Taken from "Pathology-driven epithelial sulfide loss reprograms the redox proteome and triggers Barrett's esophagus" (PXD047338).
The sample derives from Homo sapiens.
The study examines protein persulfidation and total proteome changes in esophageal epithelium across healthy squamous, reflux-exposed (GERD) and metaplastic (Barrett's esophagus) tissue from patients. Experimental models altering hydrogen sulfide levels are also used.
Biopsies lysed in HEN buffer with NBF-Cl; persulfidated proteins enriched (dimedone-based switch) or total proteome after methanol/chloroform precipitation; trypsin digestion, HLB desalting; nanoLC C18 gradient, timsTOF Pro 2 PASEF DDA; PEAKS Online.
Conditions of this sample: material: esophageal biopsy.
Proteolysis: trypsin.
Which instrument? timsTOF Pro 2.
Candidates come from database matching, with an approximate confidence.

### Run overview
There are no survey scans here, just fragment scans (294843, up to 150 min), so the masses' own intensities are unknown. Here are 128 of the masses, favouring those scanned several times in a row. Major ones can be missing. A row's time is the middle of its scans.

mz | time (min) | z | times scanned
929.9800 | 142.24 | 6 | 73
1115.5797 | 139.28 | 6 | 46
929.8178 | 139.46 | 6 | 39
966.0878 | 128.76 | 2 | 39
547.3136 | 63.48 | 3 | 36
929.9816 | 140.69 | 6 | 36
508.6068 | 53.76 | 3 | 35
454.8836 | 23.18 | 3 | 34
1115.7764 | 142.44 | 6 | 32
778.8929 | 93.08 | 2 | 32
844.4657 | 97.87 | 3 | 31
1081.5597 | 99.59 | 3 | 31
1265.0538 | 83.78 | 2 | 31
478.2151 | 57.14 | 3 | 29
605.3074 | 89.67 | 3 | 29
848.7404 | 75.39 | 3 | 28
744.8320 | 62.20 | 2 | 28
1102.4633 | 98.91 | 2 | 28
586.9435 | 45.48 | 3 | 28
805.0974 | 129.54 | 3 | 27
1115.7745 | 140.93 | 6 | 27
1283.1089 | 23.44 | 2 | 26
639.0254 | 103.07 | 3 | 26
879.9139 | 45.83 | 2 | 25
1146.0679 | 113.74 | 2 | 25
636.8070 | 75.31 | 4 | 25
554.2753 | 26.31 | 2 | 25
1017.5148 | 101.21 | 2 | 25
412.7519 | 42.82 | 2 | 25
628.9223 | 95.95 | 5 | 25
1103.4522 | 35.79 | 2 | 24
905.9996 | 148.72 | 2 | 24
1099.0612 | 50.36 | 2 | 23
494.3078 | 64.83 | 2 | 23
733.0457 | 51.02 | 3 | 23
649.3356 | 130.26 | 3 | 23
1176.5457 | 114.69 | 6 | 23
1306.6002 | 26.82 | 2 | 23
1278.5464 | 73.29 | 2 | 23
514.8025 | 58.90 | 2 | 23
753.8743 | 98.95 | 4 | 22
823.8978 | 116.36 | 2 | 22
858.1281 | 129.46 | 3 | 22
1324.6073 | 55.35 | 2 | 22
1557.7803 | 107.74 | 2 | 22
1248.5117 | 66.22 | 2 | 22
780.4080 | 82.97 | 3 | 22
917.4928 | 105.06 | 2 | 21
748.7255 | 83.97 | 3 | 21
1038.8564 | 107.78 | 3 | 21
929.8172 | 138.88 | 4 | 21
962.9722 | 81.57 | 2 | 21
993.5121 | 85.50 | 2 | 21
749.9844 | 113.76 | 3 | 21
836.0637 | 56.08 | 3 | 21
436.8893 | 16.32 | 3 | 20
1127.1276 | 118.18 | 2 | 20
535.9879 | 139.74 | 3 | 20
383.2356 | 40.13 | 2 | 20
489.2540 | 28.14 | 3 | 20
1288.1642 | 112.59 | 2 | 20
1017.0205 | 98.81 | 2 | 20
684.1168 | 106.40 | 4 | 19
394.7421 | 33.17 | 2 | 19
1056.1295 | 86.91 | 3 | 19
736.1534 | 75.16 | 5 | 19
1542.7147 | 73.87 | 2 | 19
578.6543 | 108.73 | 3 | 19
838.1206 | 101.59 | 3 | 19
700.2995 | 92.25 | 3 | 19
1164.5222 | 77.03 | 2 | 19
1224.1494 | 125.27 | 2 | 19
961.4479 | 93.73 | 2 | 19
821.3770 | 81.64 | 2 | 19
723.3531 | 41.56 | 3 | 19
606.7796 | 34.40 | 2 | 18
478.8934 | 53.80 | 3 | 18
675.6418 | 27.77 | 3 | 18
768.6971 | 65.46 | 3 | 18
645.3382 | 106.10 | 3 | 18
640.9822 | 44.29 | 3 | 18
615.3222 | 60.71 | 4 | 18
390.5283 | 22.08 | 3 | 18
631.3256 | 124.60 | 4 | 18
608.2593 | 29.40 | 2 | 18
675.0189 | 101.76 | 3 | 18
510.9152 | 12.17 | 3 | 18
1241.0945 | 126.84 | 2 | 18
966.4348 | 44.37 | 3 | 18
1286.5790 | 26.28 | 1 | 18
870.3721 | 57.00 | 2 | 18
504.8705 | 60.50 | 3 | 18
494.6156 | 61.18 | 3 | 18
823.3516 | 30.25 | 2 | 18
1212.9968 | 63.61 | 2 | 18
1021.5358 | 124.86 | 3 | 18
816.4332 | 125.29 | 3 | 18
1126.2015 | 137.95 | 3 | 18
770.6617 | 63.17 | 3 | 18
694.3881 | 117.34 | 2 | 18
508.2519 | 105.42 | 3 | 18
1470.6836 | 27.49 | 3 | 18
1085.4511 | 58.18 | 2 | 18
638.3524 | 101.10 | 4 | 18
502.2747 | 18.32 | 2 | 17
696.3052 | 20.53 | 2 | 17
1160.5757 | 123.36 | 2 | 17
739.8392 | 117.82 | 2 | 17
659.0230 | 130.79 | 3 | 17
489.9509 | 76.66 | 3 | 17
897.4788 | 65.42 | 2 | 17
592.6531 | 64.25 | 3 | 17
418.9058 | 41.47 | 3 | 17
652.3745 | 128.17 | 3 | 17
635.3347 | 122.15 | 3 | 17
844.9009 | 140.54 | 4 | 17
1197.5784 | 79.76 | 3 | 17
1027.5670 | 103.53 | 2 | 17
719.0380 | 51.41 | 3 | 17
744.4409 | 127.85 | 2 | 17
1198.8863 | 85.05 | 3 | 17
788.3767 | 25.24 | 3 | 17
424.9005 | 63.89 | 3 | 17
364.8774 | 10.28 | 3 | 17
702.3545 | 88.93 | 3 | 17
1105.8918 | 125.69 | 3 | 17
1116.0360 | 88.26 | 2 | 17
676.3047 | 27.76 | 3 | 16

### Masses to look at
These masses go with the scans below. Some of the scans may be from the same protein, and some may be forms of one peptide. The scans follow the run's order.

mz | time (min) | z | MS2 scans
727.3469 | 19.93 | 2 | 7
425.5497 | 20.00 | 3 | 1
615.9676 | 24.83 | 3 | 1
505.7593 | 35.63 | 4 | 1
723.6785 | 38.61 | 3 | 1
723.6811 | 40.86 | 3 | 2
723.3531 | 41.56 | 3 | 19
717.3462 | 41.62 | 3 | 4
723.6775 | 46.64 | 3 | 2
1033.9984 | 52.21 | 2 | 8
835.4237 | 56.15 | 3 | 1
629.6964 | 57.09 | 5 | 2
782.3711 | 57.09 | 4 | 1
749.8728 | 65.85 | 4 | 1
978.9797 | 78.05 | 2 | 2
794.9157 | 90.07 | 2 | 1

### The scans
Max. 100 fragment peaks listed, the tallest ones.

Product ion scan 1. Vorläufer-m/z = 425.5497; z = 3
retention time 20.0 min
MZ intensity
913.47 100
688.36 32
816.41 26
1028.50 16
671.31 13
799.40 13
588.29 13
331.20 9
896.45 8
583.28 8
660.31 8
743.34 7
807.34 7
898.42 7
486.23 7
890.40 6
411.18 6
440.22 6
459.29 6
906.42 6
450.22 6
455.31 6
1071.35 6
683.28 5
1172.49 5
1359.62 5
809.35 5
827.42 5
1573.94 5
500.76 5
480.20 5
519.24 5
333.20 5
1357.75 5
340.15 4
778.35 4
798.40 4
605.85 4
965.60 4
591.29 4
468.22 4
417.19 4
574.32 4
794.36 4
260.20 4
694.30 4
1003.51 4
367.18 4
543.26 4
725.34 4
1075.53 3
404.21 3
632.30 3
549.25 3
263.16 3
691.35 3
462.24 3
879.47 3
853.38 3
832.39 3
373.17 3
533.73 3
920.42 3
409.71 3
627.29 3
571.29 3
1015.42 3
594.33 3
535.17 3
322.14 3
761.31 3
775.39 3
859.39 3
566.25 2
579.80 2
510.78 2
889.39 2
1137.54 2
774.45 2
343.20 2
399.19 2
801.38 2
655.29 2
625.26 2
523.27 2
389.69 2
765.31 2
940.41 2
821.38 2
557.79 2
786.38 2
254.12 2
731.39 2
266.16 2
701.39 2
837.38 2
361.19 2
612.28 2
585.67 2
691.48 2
First choice: VFDPQNDKPSK
Match confidence: 99%
Protein: Actin-related protein 2/3 complex subunit 3 (ARPC3, O15145)
Ions assigned:
331.20 → y3
459.29 → y4
486.23 → internal-QNDK
574.32 → y5
583.28 → internal-PQNDK
588.29 → y10++
688.36 → y6
798.40 → y7-H2O
799.40 → y7-NH3
816.41 → y7
896.45 → y8-NH3
913.47 → y8
1028.50 → y9

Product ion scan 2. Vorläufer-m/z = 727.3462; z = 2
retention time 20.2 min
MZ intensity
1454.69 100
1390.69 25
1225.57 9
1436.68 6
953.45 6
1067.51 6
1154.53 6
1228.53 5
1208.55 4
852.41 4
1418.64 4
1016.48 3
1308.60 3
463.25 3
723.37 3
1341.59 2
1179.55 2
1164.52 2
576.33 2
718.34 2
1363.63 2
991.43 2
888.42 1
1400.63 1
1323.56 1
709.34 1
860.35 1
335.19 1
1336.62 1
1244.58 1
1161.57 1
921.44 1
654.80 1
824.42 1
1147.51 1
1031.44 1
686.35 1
First choice: EVASNTEM(+15.99)IQTSK
Match confidence: 99%
Protein: Keratin, type I cytoskeletal 15 (KRT15, P19012) (or a close relative), a common contaminant
Ions assigned:
335.19 → y3
463.25 → y4
576.33 → y5
718.34 → p-H2O++
723.37 → y6
852.41 → y7
860.35 → b8-H2O
953.45 → y8
991.43 → b9
1067.51 → y9
1154.53 → y10
1161.57 → y11-CH4SO
1208.55 → y11-NH3
1225.57 → y11
Likely co-fragmented peptide: ILNEM(+15.99)RDQYEK, 2+, precursor 727.85. Ions: b7 888.42, b8 1016.48, b9 1179.55, y9 1228.53

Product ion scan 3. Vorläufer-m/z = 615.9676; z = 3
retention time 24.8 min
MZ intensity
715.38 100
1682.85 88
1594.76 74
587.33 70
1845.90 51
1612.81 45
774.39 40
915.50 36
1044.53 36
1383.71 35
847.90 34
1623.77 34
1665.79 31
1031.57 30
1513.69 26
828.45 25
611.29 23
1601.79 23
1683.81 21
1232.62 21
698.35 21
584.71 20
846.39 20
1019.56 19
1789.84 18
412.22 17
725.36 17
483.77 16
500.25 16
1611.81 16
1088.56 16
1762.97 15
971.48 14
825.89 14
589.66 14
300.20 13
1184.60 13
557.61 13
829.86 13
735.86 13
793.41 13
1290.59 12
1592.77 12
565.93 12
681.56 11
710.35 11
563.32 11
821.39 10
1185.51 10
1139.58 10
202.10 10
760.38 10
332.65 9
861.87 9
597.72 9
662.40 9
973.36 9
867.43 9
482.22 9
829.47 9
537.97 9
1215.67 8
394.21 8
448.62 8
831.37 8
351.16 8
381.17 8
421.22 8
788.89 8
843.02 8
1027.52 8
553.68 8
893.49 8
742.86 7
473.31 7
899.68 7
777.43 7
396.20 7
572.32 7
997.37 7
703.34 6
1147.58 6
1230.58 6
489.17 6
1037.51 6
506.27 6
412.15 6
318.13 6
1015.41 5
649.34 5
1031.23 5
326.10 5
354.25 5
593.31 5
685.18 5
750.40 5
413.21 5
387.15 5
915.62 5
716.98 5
First choice: YANNSNYKNDVM(+15.99)IRK
Match confidence: 98%
Protein: Protein mago nashi homolog 2 (MAGOHB, Q96A72) (or a close relative)
Ions assigned:
563.32 → y4
662.40 → y5
777.43 → y6
1019.56 → y8
1383.71 → y11
1594.76 → y13-NH3
1611.81 → y13
1665.79 → y14-NH3
1682.85 → y14
1845.90 → p

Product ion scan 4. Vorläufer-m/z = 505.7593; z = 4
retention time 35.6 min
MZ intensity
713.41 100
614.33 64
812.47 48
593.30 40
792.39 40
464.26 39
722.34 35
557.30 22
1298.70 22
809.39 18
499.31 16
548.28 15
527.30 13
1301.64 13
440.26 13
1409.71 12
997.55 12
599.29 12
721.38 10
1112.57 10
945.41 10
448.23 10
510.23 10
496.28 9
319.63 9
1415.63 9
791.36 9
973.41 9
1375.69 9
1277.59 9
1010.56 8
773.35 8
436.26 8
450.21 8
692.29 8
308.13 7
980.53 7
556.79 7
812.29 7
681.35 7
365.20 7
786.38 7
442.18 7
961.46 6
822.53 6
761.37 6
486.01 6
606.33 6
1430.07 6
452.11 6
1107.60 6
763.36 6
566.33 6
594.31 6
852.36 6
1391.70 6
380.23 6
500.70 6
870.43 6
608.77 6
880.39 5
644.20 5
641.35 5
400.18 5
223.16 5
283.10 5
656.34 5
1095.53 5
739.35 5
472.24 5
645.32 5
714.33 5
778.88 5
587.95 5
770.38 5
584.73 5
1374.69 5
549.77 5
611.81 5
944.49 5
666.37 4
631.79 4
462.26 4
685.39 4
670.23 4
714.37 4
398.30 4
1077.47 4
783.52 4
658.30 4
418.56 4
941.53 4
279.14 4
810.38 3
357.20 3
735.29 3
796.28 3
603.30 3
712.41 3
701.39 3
First choice: HINVEESVDGQVVSSHKR
Match confidence: 99%
Protein: Keratin, type I cytoskeletal 15 (KRT15, P19012) (or a close relative), a common contaminant
Ions assigned:
223.16 → a2
357.20 → y6++
365.20 → b3
436.26 → a4
462.26 → y8-NH3++
464.26 → b4
527.30 → y4
548.28 → y10-NH3++
556.79 → y10++
593.30 → b5
606.33 → y11++
614.33 → y5
645.32 → b12-H2O++
713.41 → y6
714.37 → y13++
722.34 → b6
770.38 → y14-NH3++
778.88 → y14++
791.36 → b7-H2O
809.39 → b7
812.47 → y7
980.53 → y9-NH3
997.55 → y9
1112.57 → y10
1298.70 → y12
1409.71 → y13-H2O

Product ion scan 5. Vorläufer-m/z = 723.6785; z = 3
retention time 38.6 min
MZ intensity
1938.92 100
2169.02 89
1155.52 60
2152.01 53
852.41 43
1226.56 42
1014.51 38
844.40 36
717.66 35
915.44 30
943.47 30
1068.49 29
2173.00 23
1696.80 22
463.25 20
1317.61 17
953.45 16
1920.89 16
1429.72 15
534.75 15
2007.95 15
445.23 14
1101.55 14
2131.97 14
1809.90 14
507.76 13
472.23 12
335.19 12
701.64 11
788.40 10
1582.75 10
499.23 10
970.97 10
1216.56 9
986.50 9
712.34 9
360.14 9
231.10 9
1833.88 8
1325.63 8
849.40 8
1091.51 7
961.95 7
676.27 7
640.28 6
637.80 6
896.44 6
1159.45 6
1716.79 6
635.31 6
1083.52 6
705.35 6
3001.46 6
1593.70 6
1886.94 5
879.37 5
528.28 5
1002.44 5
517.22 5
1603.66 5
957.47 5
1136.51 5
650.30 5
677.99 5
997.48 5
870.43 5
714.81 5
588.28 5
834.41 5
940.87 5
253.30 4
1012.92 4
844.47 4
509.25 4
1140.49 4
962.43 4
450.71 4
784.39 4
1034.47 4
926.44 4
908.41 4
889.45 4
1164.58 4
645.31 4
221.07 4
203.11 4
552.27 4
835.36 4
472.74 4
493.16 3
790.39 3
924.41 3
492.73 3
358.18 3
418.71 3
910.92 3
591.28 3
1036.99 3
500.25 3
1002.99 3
Against scan 2, the neutral mass is about 715.34 Da heavier. The peaks in common include scan 2's y3, y4, y7 and y8.
First choice: TEELNKEVASN(+0.98)TEM(+15.99)IQTSK
Match confidence: 99%
Protein: Keratin, type I cytoskeletal 15 (KRT15, P19012) (or a close relative), a common contaminant
Ions assigned:
231.10 → b2
335.19 → y3
358.18 → b6++
360.14 → b3
445.23 → y4-H2O
463.25 → y4
493.16 → internal-N(+0.98)TEM(+15.99)
507.76 → b9++
534.75 → y9++
650.30 → b12-H2O++
705.35 → y6-H2O
717.66 → p-H2O+++
834.41 → y7-H2O
844.40 → b7
852.41 → y7
896.44 → y16-H2O++
926.44 → b8-NH3
943.47 → b8
953.45 → y8
997.48 → b9-NH3
1014.51 → b9
1034.47 → y18++
1068.49 → y9
1083.52 → b10-H2O
1091.51 → y10-CH4SO
1101.55 → b10
1155.52 → y10
1216.56 → b11
1226.56 → y11
1317.61 → b12
1325.63 → y12
1582.75 → y14
1593.70 → b14
1696.80 → y15
1809.90 → y16
1920.89 → y17-H2O
1938.92 → y17
2169.02 → p

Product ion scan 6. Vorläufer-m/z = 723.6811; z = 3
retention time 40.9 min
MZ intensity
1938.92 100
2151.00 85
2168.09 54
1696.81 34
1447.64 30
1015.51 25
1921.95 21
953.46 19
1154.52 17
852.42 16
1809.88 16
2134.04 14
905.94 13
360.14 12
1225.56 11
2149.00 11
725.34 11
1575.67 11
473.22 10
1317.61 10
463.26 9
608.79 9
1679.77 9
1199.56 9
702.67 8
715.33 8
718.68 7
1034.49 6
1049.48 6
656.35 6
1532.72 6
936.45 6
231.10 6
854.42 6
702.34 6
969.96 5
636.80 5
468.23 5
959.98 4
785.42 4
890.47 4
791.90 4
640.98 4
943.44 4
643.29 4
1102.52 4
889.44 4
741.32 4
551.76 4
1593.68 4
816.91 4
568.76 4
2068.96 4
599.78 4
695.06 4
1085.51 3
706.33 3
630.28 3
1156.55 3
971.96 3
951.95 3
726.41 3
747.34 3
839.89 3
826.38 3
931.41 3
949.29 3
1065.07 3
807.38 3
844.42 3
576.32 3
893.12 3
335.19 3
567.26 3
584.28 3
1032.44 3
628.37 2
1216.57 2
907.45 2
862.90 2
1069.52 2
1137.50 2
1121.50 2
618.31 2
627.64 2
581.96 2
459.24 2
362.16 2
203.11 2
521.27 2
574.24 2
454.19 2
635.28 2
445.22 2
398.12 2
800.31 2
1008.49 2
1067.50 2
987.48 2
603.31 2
Same precursor as scan 5, but 2 min later. A modification may sit on another residue here, which would move the fragments between the two sites. Shared peaks include that scan's y3, y4, y7, y8, y15, y16, y17 and y18++.
First choice: TEELN(+0.98)KEVASNTEM(+15.99)IQTSK
Match confidence: 60%
Protein: Keratin, type I cytoskeletal 15 (KRT15, P19012) (or a close relative), a common contaminant, if the peptide is right
Ions assigned:
231.10 → b2
335.19 → y3
360.14 → b3
463.26 → y4
468.23 → y8-H2O++
473.22 → b4
551.76 → b10++
568.76 → y10-H2O++
599.78 → b11-H2O++
608.79 → b11++
702.34 → p-CH4SO+++
702.67 → p-CH4SO+++ 13C
715.33 → b13-NH3++
839.89 → y15-H2O++
852.42 → y7
936.45 → y8-NH3
953.46 → y8
969.96 → y17++
1015.51 → b9
1034.49 → y18++
1049.48 → y9-H2O
1067.50 → y9
1085.51 → b10-NH3
1102.52 → b10
1137.50 → y10-NH3
1154.52 → y10
1199.56 → b11-NH3
1216.57 → b11
1225.56 → y11
1317.61 → b12
1575.67 → b14-H2O
1593.68 → b14
1679.77 → y15-NH3
1696.81 → y15
1809.88 → y16
1938.92 → y17

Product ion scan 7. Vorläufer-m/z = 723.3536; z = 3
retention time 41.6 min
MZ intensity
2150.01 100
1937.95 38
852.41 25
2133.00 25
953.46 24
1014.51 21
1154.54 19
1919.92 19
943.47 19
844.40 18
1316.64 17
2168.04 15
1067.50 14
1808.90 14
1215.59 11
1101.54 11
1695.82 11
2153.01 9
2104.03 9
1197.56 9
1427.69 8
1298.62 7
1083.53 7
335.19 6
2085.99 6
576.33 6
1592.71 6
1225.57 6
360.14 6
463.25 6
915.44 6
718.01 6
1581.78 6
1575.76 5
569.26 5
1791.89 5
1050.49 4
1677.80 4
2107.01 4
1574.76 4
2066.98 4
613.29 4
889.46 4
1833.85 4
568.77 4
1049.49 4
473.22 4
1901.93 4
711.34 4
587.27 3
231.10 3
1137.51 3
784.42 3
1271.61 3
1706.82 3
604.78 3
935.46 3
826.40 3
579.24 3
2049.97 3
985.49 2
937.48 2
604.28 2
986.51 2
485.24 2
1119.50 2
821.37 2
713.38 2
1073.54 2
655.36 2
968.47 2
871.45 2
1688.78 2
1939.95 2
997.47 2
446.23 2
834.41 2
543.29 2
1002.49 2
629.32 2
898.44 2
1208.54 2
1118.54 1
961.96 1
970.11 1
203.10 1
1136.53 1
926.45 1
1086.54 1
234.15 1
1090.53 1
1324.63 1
Against scan 5, this peptide measures about 0.97 Da lighter. Shared peaks include scan 5's b7, b8, b9, b10, y3, y4, y7 and y8. Moved by the same mass: scan 5's b11 to 1215.59, b12 to 1316.64, b14 to 1592.71, y9 to 1067.50, y10 to 1154.54.
First choice: TEELNKEVASNTEM(+15.99)IQTSK
Match confidence: 99%
Protein: Keratin, type I cytoskeletal 15 (KRT15, P19012) (or a close relative), a common contaminant
Ions assigned:
203.10 → a2
231.10 → b2
234.15 → y2
335.19 → y3
360.14 → b3
446.23 → y4-NH3
463.25 → y4
473.22 → b4
568.77 → y10-H2O++
569.26 → b5-H2O
576.33 → y5
587.27 → b5
604.28 → y11-H2O++
604.78 → y11-NH3++
613.29 → y11++
826.40 → b7-H2O
834.41 → y7-H2O
844.40 → b7
852.41 → y7
889.46 → y8-CH4SO
926.45 → b8-NH3
935.46 → y8-H2O
943.47 → b8
953.46 → y8
986.51 → a9
997.47 → b9-NH3
1014.51 → b9
1049.49 → y9-H2O
1050.49 → y9-NH3
1067.50 → y9
1073.54 → a10
1083.53 → b10-H2O
1090.53 → y10-CH4SO
1101.54 → b10
1136.53 → y10-H2O
1137.51 → y10-NH3
1154.54 → y10
1197.56 → b11-H2O
1208.54 → y11-NH3
1215.59 → b11
1225.57 → y11
1298.62 → b12-H2O
1316.64 → b12
1324.63 → y12
1427.69 → b13-H2O
1581.78 → y14
1592.71 → b14
1677.80 → y15-H2O
1688.78 → b15-NH3
1695.82 → y15
1791.89 → y16-NH3
1808.90 → y16
1833.85 → b16
1919.92 → y17-H2O
1937.95 → y17
2049.97 → y18-NH3
2066.98 → y18
2168.04 → p

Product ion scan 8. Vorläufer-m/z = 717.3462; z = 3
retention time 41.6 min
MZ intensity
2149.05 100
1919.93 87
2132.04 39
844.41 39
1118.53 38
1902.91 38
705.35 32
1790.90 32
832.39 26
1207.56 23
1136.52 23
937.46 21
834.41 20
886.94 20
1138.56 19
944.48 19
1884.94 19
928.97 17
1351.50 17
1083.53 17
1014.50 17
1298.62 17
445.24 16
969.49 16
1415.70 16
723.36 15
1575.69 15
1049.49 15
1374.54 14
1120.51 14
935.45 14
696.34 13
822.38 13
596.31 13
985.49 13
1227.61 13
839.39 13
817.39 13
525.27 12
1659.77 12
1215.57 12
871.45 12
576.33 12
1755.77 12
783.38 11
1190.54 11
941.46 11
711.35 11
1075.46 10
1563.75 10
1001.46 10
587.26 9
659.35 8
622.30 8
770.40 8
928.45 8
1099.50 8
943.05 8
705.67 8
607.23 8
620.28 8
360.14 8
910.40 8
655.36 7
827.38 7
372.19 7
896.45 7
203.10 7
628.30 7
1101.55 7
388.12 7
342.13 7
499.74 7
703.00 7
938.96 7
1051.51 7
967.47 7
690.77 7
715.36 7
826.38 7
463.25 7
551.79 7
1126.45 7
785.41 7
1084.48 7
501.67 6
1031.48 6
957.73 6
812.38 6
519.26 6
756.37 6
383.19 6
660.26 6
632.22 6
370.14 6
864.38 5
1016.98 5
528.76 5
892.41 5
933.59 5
Against scan 7, the neutral mass is about 18.02 Da lighter. Shared peaks include scan 7's b3, b5, b7, b9, b10, b11, y4 and y5. Moved by the same mass: that scan's y8 to 935.45, y9 to 1049.49, y10 to 1136.52, y11 to 1207.56, y14 to 1563.75.
First choice: TEELNKEVASNTE(-18.01)M(+15.99)IQTSK
Match confidence: 55%
Also possible: TEELNKEVASNT(-18.01)EM(+15.99)IQTSK, 30%
Protein: Keratin, type I cytoskeletal 15 (KRT15, P19012) (or a close relative), a common contaminant
Ions assigned under the best match:
342.13 → b3-H2O
360.14 → b3
445.24 → y4-H2O
463.25 → y4
576.33 → y5
587.26 → b5
705.35 → y6-H2O
711.35 → p-H2O+++
715.36 → b6
723.36 → y6
817.39 → y7-NH3
826.38 → b7-H2O
827.38 → b7-NH3
834.41 → y7
839.39 → y15++
844.41 → b7
871.45 → y8-CH4SO
886.94 → y16-H2O++
935.45 → y8
985.49 → y9-CH4SO
1014.50 → b9
1031.48 → y9-H2O
1049.49 → y9
1083.53 → b10-H2O
1101.55 → b10
1118.53 → y10-H2O
1136.52 → y10
1190.54 → y11-NH3
1207.56 → y11
1215.57 → b11
1298.62 → b12-H2O
1563.75 → y14
1659.77 → y15-H2O
1790.90 → y16
1902.91 → y17-NH3
1919.93 → y17

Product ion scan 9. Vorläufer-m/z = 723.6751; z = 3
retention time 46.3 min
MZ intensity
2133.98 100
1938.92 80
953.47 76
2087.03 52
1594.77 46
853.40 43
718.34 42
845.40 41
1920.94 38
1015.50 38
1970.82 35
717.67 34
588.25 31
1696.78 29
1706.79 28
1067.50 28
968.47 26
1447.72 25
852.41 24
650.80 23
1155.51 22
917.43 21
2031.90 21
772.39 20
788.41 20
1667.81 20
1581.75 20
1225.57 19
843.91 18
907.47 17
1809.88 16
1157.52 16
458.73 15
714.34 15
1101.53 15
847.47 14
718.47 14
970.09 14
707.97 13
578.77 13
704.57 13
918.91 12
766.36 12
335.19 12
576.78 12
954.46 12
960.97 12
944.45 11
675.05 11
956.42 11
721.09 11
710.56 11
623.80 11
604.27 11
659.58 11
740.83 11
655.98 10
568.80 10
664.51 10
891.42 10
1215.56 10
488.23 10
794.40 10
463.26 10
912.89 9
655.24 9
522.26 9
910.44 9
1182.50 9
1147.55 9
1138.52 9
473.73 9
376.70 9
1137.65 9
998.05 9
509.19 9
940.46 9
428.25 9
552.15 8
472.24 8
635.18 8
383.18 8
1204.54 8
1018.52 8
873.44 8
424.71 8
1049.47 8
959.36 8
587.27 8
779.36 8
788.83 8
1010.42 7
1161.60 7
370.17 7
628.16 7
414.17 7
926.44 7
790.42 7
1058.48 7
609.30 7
Same precursor as scan 5, but 8 min later. A modification may sit on another residue here, which would move the fragments between the two sites. The peaks in common include scan 5's y3, y4, y7, y8, y15, y16 and y17.
First choice: TEELN(+0.98)KEVASNTEM(+15.99)IQTSK
Match confidence: 90%
Protein: Keratin, type I cytoskeletal 15 (KRT15, P19012) (or a close relative), a common contaminant
Ions assigned:
335.19 → y3
428.25 → internal-KEVA
463.26 → y4
472.24 → internal-N(+0.98)KEV
588.25 → b5
604.27 → y11-H2O++
650.80 → b12-NH3++
717.67 → p-H2O+++
718.34 → y13-H2O++
788.41 → y7-CH4SO
788.83 → b14-NH3++
845.40 → b7
852.41 → y7
926.44 → b8-H2O
944.45 → b8
953.47 → y8
960.97 → y17-H2O++
1015.50 → b9
1067.50 → y9
1225.57 → y11
1581.75 → y14
1696.78 → y15
1706.79 → b15
1809.88 → y16
1920.94 → y17-H2O
1938.92 → y17

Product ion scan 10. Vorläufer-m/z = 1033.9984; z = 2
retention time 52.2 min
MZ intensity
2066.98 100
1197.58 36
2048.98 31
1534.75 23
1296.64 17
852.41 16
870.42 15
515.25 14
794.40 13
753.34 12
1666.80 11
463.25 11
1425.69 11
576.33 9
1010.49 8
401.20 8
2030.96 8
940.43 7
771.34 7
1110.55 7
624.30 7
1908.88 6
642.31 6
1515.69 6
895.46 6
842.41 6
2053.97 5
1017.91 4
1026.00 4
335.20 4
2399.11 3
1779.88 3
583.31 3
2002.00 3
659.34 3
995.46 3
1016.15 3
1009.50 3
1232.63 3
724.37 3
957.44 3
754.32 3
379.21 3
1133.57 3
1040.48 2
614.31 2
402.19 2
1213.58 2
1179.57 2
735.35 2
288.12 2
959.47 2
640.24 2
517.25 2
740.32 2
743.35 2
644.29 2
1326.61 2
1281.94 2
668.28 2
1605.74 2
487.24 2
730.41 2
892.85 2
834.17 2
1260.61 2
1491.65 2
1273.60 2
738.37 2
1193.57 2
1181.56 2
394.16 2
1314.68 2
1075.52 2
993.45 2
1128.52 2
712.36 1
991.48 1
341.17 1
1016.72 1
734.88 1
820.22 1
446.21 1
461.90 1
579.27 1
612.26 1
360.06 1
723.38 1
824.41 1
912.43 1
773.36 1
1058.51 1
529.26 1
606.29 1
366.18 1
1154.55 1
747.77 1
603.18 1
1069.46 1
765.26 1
Compared with scan 7, the neutral mass is about 101.06 Da lighter. The peaks in common include scan 7's y3, y4, y5 and y7. Moved by the same mass: scan 7's b7 to 743.35 (b6 here), b8 to 842.41 (b7 here), b14 to 1491.65 (b13 here).
First choice: EELNKEVASNTEM(+15.99)IQTSK
Match confidence: 98%
Protein: Keratin, type I cytoskeletal 15 (KRT15, P19012) (or a close relative), a common contaminant
Ions assigned:
335.20 → y3
446.21 → y4-NH3
463.25 → y4
576.33 → y5
614.31 → b5
743.35 → b6
824.41 → b7-H2O
842.41 → b7
852.41 → y7
895.46 → b8-H2O
1197.58 → b11-H2O
1326.61 → b12-H2O
1491.65 → b13
2066.98 → p

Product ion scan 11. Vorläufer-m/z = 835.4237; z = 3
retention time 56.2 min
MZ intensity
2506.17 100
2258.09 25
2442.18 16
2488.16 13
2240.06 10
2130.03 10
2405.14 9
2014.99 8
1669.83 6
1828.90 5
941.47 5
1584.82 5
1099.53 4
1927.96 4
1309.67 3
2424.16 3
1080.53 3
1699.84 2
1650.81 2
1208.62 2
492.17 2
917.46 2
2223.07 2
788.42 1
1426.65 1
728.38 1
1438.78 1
First choice: unknown

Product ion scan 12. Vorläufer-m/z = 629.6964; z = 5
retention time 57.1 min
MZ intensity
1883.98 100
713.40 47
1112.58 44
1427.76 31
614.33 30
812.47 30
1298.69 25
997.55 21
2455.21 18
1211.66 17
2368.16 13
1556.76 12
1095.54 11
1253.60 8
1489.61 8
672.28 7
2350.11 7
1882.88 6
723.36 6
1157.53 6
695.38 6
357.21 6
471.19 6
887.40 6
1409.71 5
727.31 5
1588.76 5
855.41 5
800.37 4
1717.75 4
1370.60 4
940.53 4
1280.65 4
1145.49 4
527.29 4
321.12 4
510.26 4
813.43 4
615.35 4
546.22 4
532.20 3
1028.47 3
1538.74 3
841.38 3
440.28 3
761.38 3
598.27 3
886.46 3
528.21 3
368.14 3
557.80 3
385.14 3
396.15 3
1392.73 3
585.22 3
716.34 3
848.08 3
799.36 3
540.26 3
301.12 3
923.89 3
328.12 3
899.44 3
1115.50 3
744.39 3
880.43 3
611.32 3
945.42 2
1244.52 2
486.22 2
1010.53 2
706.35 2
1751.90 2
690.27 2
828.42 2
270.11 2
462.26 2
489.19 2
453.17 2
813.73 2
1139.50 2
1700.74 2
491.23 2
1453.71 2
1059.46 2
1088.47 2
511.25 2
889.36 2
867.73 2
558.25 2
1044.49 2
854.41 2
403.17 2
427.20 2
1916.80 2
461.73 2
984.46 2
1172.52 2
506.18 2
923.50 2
Relative to scan 4, this peptide measures about 1124.44 Da heavier. Shared peaks include scan 4's y4, y5, y6, y6++, y7, y9, y10 and y12. Moved by the same mass: scan 4's b3 to 1489.61 (b16 here), b5 to 1717.75 (b18 here).
First choice: EASSGGGGSSSNFHINVEESVDGQVVSSHKR
Match confidence: 99%
Protein: Keratin, type I cytoskeletal 15 (KRT15, P19012) (or a close relative), a common contaminant
Ions assigned:
270.11 → b3-H2O
357.21 → y6++
462.26 → y8-NH3++
489.19 → b6
527.29 → y4
528.21 → b7-H2O
546.22 → b7
585.22 → b8-H2O
614.33 → y5
690.27 → b9
713.40 → y6
812.47 → y7
828.42 → y15++
848.08 → y23+++
923.50 → y8-NH3
923.89 → b19++
940.53 → y8
997.55 → y9
1010.53 → y18++
1095.54 → y10-NH3
1112.58 → y10
1211.66 → y11
1280.65 → y12-H2O
1298.69 → y12
1409.71 → y13-H2O
1489.61 → b16
1538.74 → y14-H2O
1556.76 → y14
1700.74 → b18-NH3
1717.75 → b18
1916.80 → b20-NH3
2350.11 → y21-H2O
2368.16 → y21
2455.21 → y22

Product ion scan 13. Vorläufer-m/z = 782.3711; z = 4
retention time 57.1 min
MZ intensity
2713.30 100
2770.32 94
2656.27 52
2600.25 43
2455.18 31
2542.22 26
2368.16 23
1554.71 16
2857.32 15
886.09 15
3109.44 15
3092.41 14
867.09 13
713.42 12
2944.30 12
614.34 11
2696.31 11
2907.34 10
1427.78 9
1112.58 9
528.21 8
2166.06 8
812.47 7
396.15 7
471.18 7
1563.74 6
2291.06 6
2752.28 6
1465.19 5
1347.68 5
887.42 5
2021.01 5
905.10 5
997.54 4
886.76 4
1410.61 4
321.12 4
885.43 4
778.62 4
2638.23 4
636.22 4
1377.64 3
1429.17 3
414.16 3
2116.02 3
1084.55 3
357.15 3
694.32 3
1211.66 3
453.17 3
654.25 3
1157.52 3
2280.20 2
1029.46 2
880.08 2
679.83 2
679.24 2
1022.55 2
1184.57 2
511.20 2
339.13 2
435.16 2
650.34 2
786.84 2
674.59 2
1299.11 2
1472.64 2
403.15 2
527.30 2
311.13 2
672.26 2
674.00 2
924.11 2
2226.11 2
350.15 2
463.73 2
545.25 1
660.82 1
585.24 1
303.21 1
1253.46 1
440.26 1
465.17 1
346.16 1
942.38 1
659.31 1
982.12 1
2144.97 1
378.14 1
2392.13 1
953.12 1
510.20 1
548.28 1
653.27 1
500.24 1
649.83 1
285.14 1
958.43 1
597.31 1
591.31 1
Against scan 12, this peptide measures about 17.99 Da lighter. Shared peaks include scan 12's y5, y6, y7, y9, y10, y11, y21 and y22.
First choice: (-18.01)-EASSGGGGSSSNFHINVEESVDGQVVSSHKR
Match confidence: 70%
Protein: Keratin, type I cytoskeletal 15 (KRT15, P19012) (or a close relative), a common contaminant, if the peptide is right
Ions assigned:
303.21 → y2
339.13 → b4-H2O
396.15 → b5-H2O
414.16 → b5
453.17 → b6-H2O
471.18 → b6
510.20 → b7-H2O
527.30 → y4
528.21 → b7
548.28 → y10-NH3++
597.31 → y5-NH3
614.34 → y5
649.83 → y12++
654.25 → b9-H2O
672.26 → b9
674.00 → y18+++
713.42 → y6
812.47 → y7
867.09 → y24+++
885.43 → y16++
886.09 → y25+++
905.10 → y26+++
924.11 → y27+++
953.12 → y28+++
982.12 → y29+++
997.54 → y9
1112.58 → y10
1184.57 → y21++
1211.66 → y11
1429.17 → y28++
2368.16 → y21
2455.18 → y22
2542.22 → y23
2638.23 → y25-H2O
2656.27 → y25
2696.31 → y26-NH3
2713.30 → y26
2752.28 → y27-H2O
2770.32 → y27
2857.32 → y28

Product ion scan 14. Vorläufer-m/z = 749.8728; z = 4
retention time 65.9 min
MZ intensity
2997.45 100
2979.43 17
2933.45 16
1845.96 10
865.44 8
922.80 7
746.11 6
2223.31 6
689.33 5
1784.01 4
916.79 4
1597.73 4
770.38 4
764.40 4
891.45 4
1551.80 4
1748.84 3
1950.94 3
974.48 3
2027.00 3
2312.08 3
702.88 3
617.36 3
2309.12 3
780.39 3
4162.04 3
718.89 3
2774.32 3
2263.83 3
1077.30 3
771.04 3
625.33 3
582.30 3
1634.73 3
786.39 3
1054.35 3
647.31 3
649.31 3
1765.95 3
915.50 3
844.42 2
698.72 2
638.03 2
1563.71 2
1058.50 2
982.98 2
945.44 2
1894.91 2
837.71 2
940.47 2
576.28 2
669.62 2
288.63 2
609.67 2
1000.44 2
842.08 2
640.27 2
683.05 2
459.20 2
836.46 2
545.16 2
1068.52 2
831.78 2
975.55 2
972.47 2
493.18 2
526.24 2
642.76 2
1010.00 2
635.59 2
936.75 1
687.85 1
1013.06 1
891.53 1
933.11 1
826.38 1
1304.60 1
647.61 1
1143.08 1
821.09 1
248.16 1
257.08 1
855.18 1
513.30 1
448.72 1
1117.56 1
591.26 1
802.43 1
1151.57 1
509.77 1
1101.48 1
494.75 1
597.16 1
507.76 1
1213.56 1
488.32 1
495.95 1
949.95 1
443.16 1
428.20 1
First choice: TEELNKEVASNTEM(+15.99)IQTSKTEITDLR
Match confidence: 90%
Protein: Keratin, type I cytoskeletal 15 (KRT15, P19012) (or a close relative), a common contaminant
Ions assigned:
507.76 → b9++
617.36 → y5
702.88 → y12++
842.08 → y22+++
844.42 → b7
891.45 → y15++
922.80 → y24+++
975.55 → y8
982.98 → y17-H2O++
1068.52 → y19-NH3++
1551.80 → y13

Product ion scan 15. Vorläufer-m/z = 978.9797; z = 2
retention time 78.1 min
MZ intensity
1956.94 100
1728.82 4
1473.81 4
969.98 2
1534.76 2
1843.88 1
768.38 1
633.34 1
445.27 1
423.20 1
First choice: LDGHPITEDEYLENALK
Match confidence: 90%
Protein: Guanylate-binding protein 7 (GBP7, Q8N8V2)
Ions assigned:
423.20 → b4
445.27 → y4
633.34 → b6
969.98 → p-H2O++
1534.76 → y13
1728.82 → y15
1843.88 → y16
1956.94 → p

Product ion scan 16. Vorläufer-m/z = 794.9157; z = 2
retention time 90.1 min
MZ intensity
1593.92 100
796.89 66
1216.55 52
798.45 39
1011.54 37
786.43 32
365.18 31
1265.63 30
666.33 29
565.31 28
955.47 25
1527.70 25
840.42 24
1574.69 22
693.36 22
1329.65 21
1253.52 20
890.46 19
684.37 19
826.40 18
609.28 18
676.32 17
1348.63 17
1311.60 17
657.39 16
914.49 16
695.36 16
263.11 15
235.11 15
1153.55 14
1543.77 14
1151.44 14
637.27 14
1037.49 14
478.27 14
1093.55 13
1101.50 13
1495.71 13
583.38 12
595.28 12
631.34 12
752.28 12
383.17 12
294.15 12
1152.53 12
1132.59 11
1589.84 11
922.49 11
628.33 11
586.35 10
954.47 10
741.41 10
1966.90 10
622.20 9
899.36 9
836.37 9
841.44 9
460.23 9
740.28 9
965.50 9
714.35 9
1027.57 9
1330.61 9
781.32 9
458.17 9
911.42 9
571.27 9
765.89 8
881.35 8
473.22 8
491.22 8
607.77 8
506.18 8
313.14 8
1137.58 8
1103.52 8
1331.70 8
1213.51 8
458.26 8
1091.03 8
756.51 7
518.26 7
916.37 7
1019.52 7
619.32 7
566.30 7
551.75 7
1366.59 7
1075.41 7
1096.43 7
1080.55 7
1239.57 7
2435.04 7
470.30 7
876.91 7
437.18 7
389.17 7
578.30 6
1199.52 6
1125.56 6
First choice: unassigned

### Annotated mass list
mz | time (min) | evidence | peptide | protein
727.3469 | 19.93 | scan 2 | EVASNTEM(+15.99)IQTSK | KRT15 (or a close relative), a contaminant
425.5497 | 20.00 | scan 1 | VFDPQNDKPSK | ARPC3
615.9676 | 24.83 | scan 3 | YANNSNYKNDVM(+15.99)IRK | MAGOHB (or a close relative)
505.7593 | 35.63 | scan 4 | HINVEESVDGQVVSSHKR | KRT15 (or a close relative), a contaminant
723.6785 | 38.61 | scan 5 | TEELNKEVASN(+0.98)TEM(+15.99)IQTSK | KRT15 (or a close relative), a contaminant
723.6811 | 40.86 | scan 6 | TEELN(+0.98)KEVASNTEM(+15.99)IQTSK (uncertain) | KRT15 (or a close relative), a contaminant, if the peptide is right
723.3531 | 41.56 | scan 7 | TEELNKEVASNTEM(+15.99)IQTSK | KRT15 (or a close relative), a contaminant
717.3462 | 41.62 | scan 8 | TEELNKEVASNTE(-18.01)M(+15.99)IQTSK (site uncertain) | KRT15 (or a close relative), a contaminant
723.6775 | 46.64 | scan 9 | TEELN(+0.98)KEVASNTEM(+15.99)IQTSK | KRT15 (or a close relative), a contaminant
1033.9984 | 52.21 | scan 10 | EELNKEVASNTEM(+15.99)IQTSK | KRT15 (or a close relative), a contaminant
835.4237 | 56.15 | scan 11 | unlabelled | -
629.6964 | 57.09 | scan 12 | EASSGGGGSSSNFHINVEESVDGQVVSSHKR | KRT15 (or a close relative), a contaminant
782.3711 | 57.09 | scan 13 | (-18.01)-EASSGGGGSSSNFHINVEESVDGQVVSSHKR (uncertain) | KRT15 (or a close relative), a contaminant, if the peptide is right
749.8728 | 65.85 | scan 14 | TEELNKEVASNTEM(+15.99)IQTSKTEITDLR | KRT15 (or a close relative), a contaminant
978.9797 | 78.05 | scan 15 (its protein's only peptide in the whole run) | LDGHPITEDEYLENALK | GBP7 (rests on one peptide)
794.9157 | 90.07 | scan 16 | unlabelled | -

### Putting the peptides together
- Scans 2, 4, 5, 7, 8, 9, 10, 12 and 14: 6 peptides of Keratin, type I cytoskeletal 15 (KRT15, P19012), a common contaminant. These scans cover residues 301-326 and 424-454 of its 456 residues. Scans 6 and 13 may belong here too.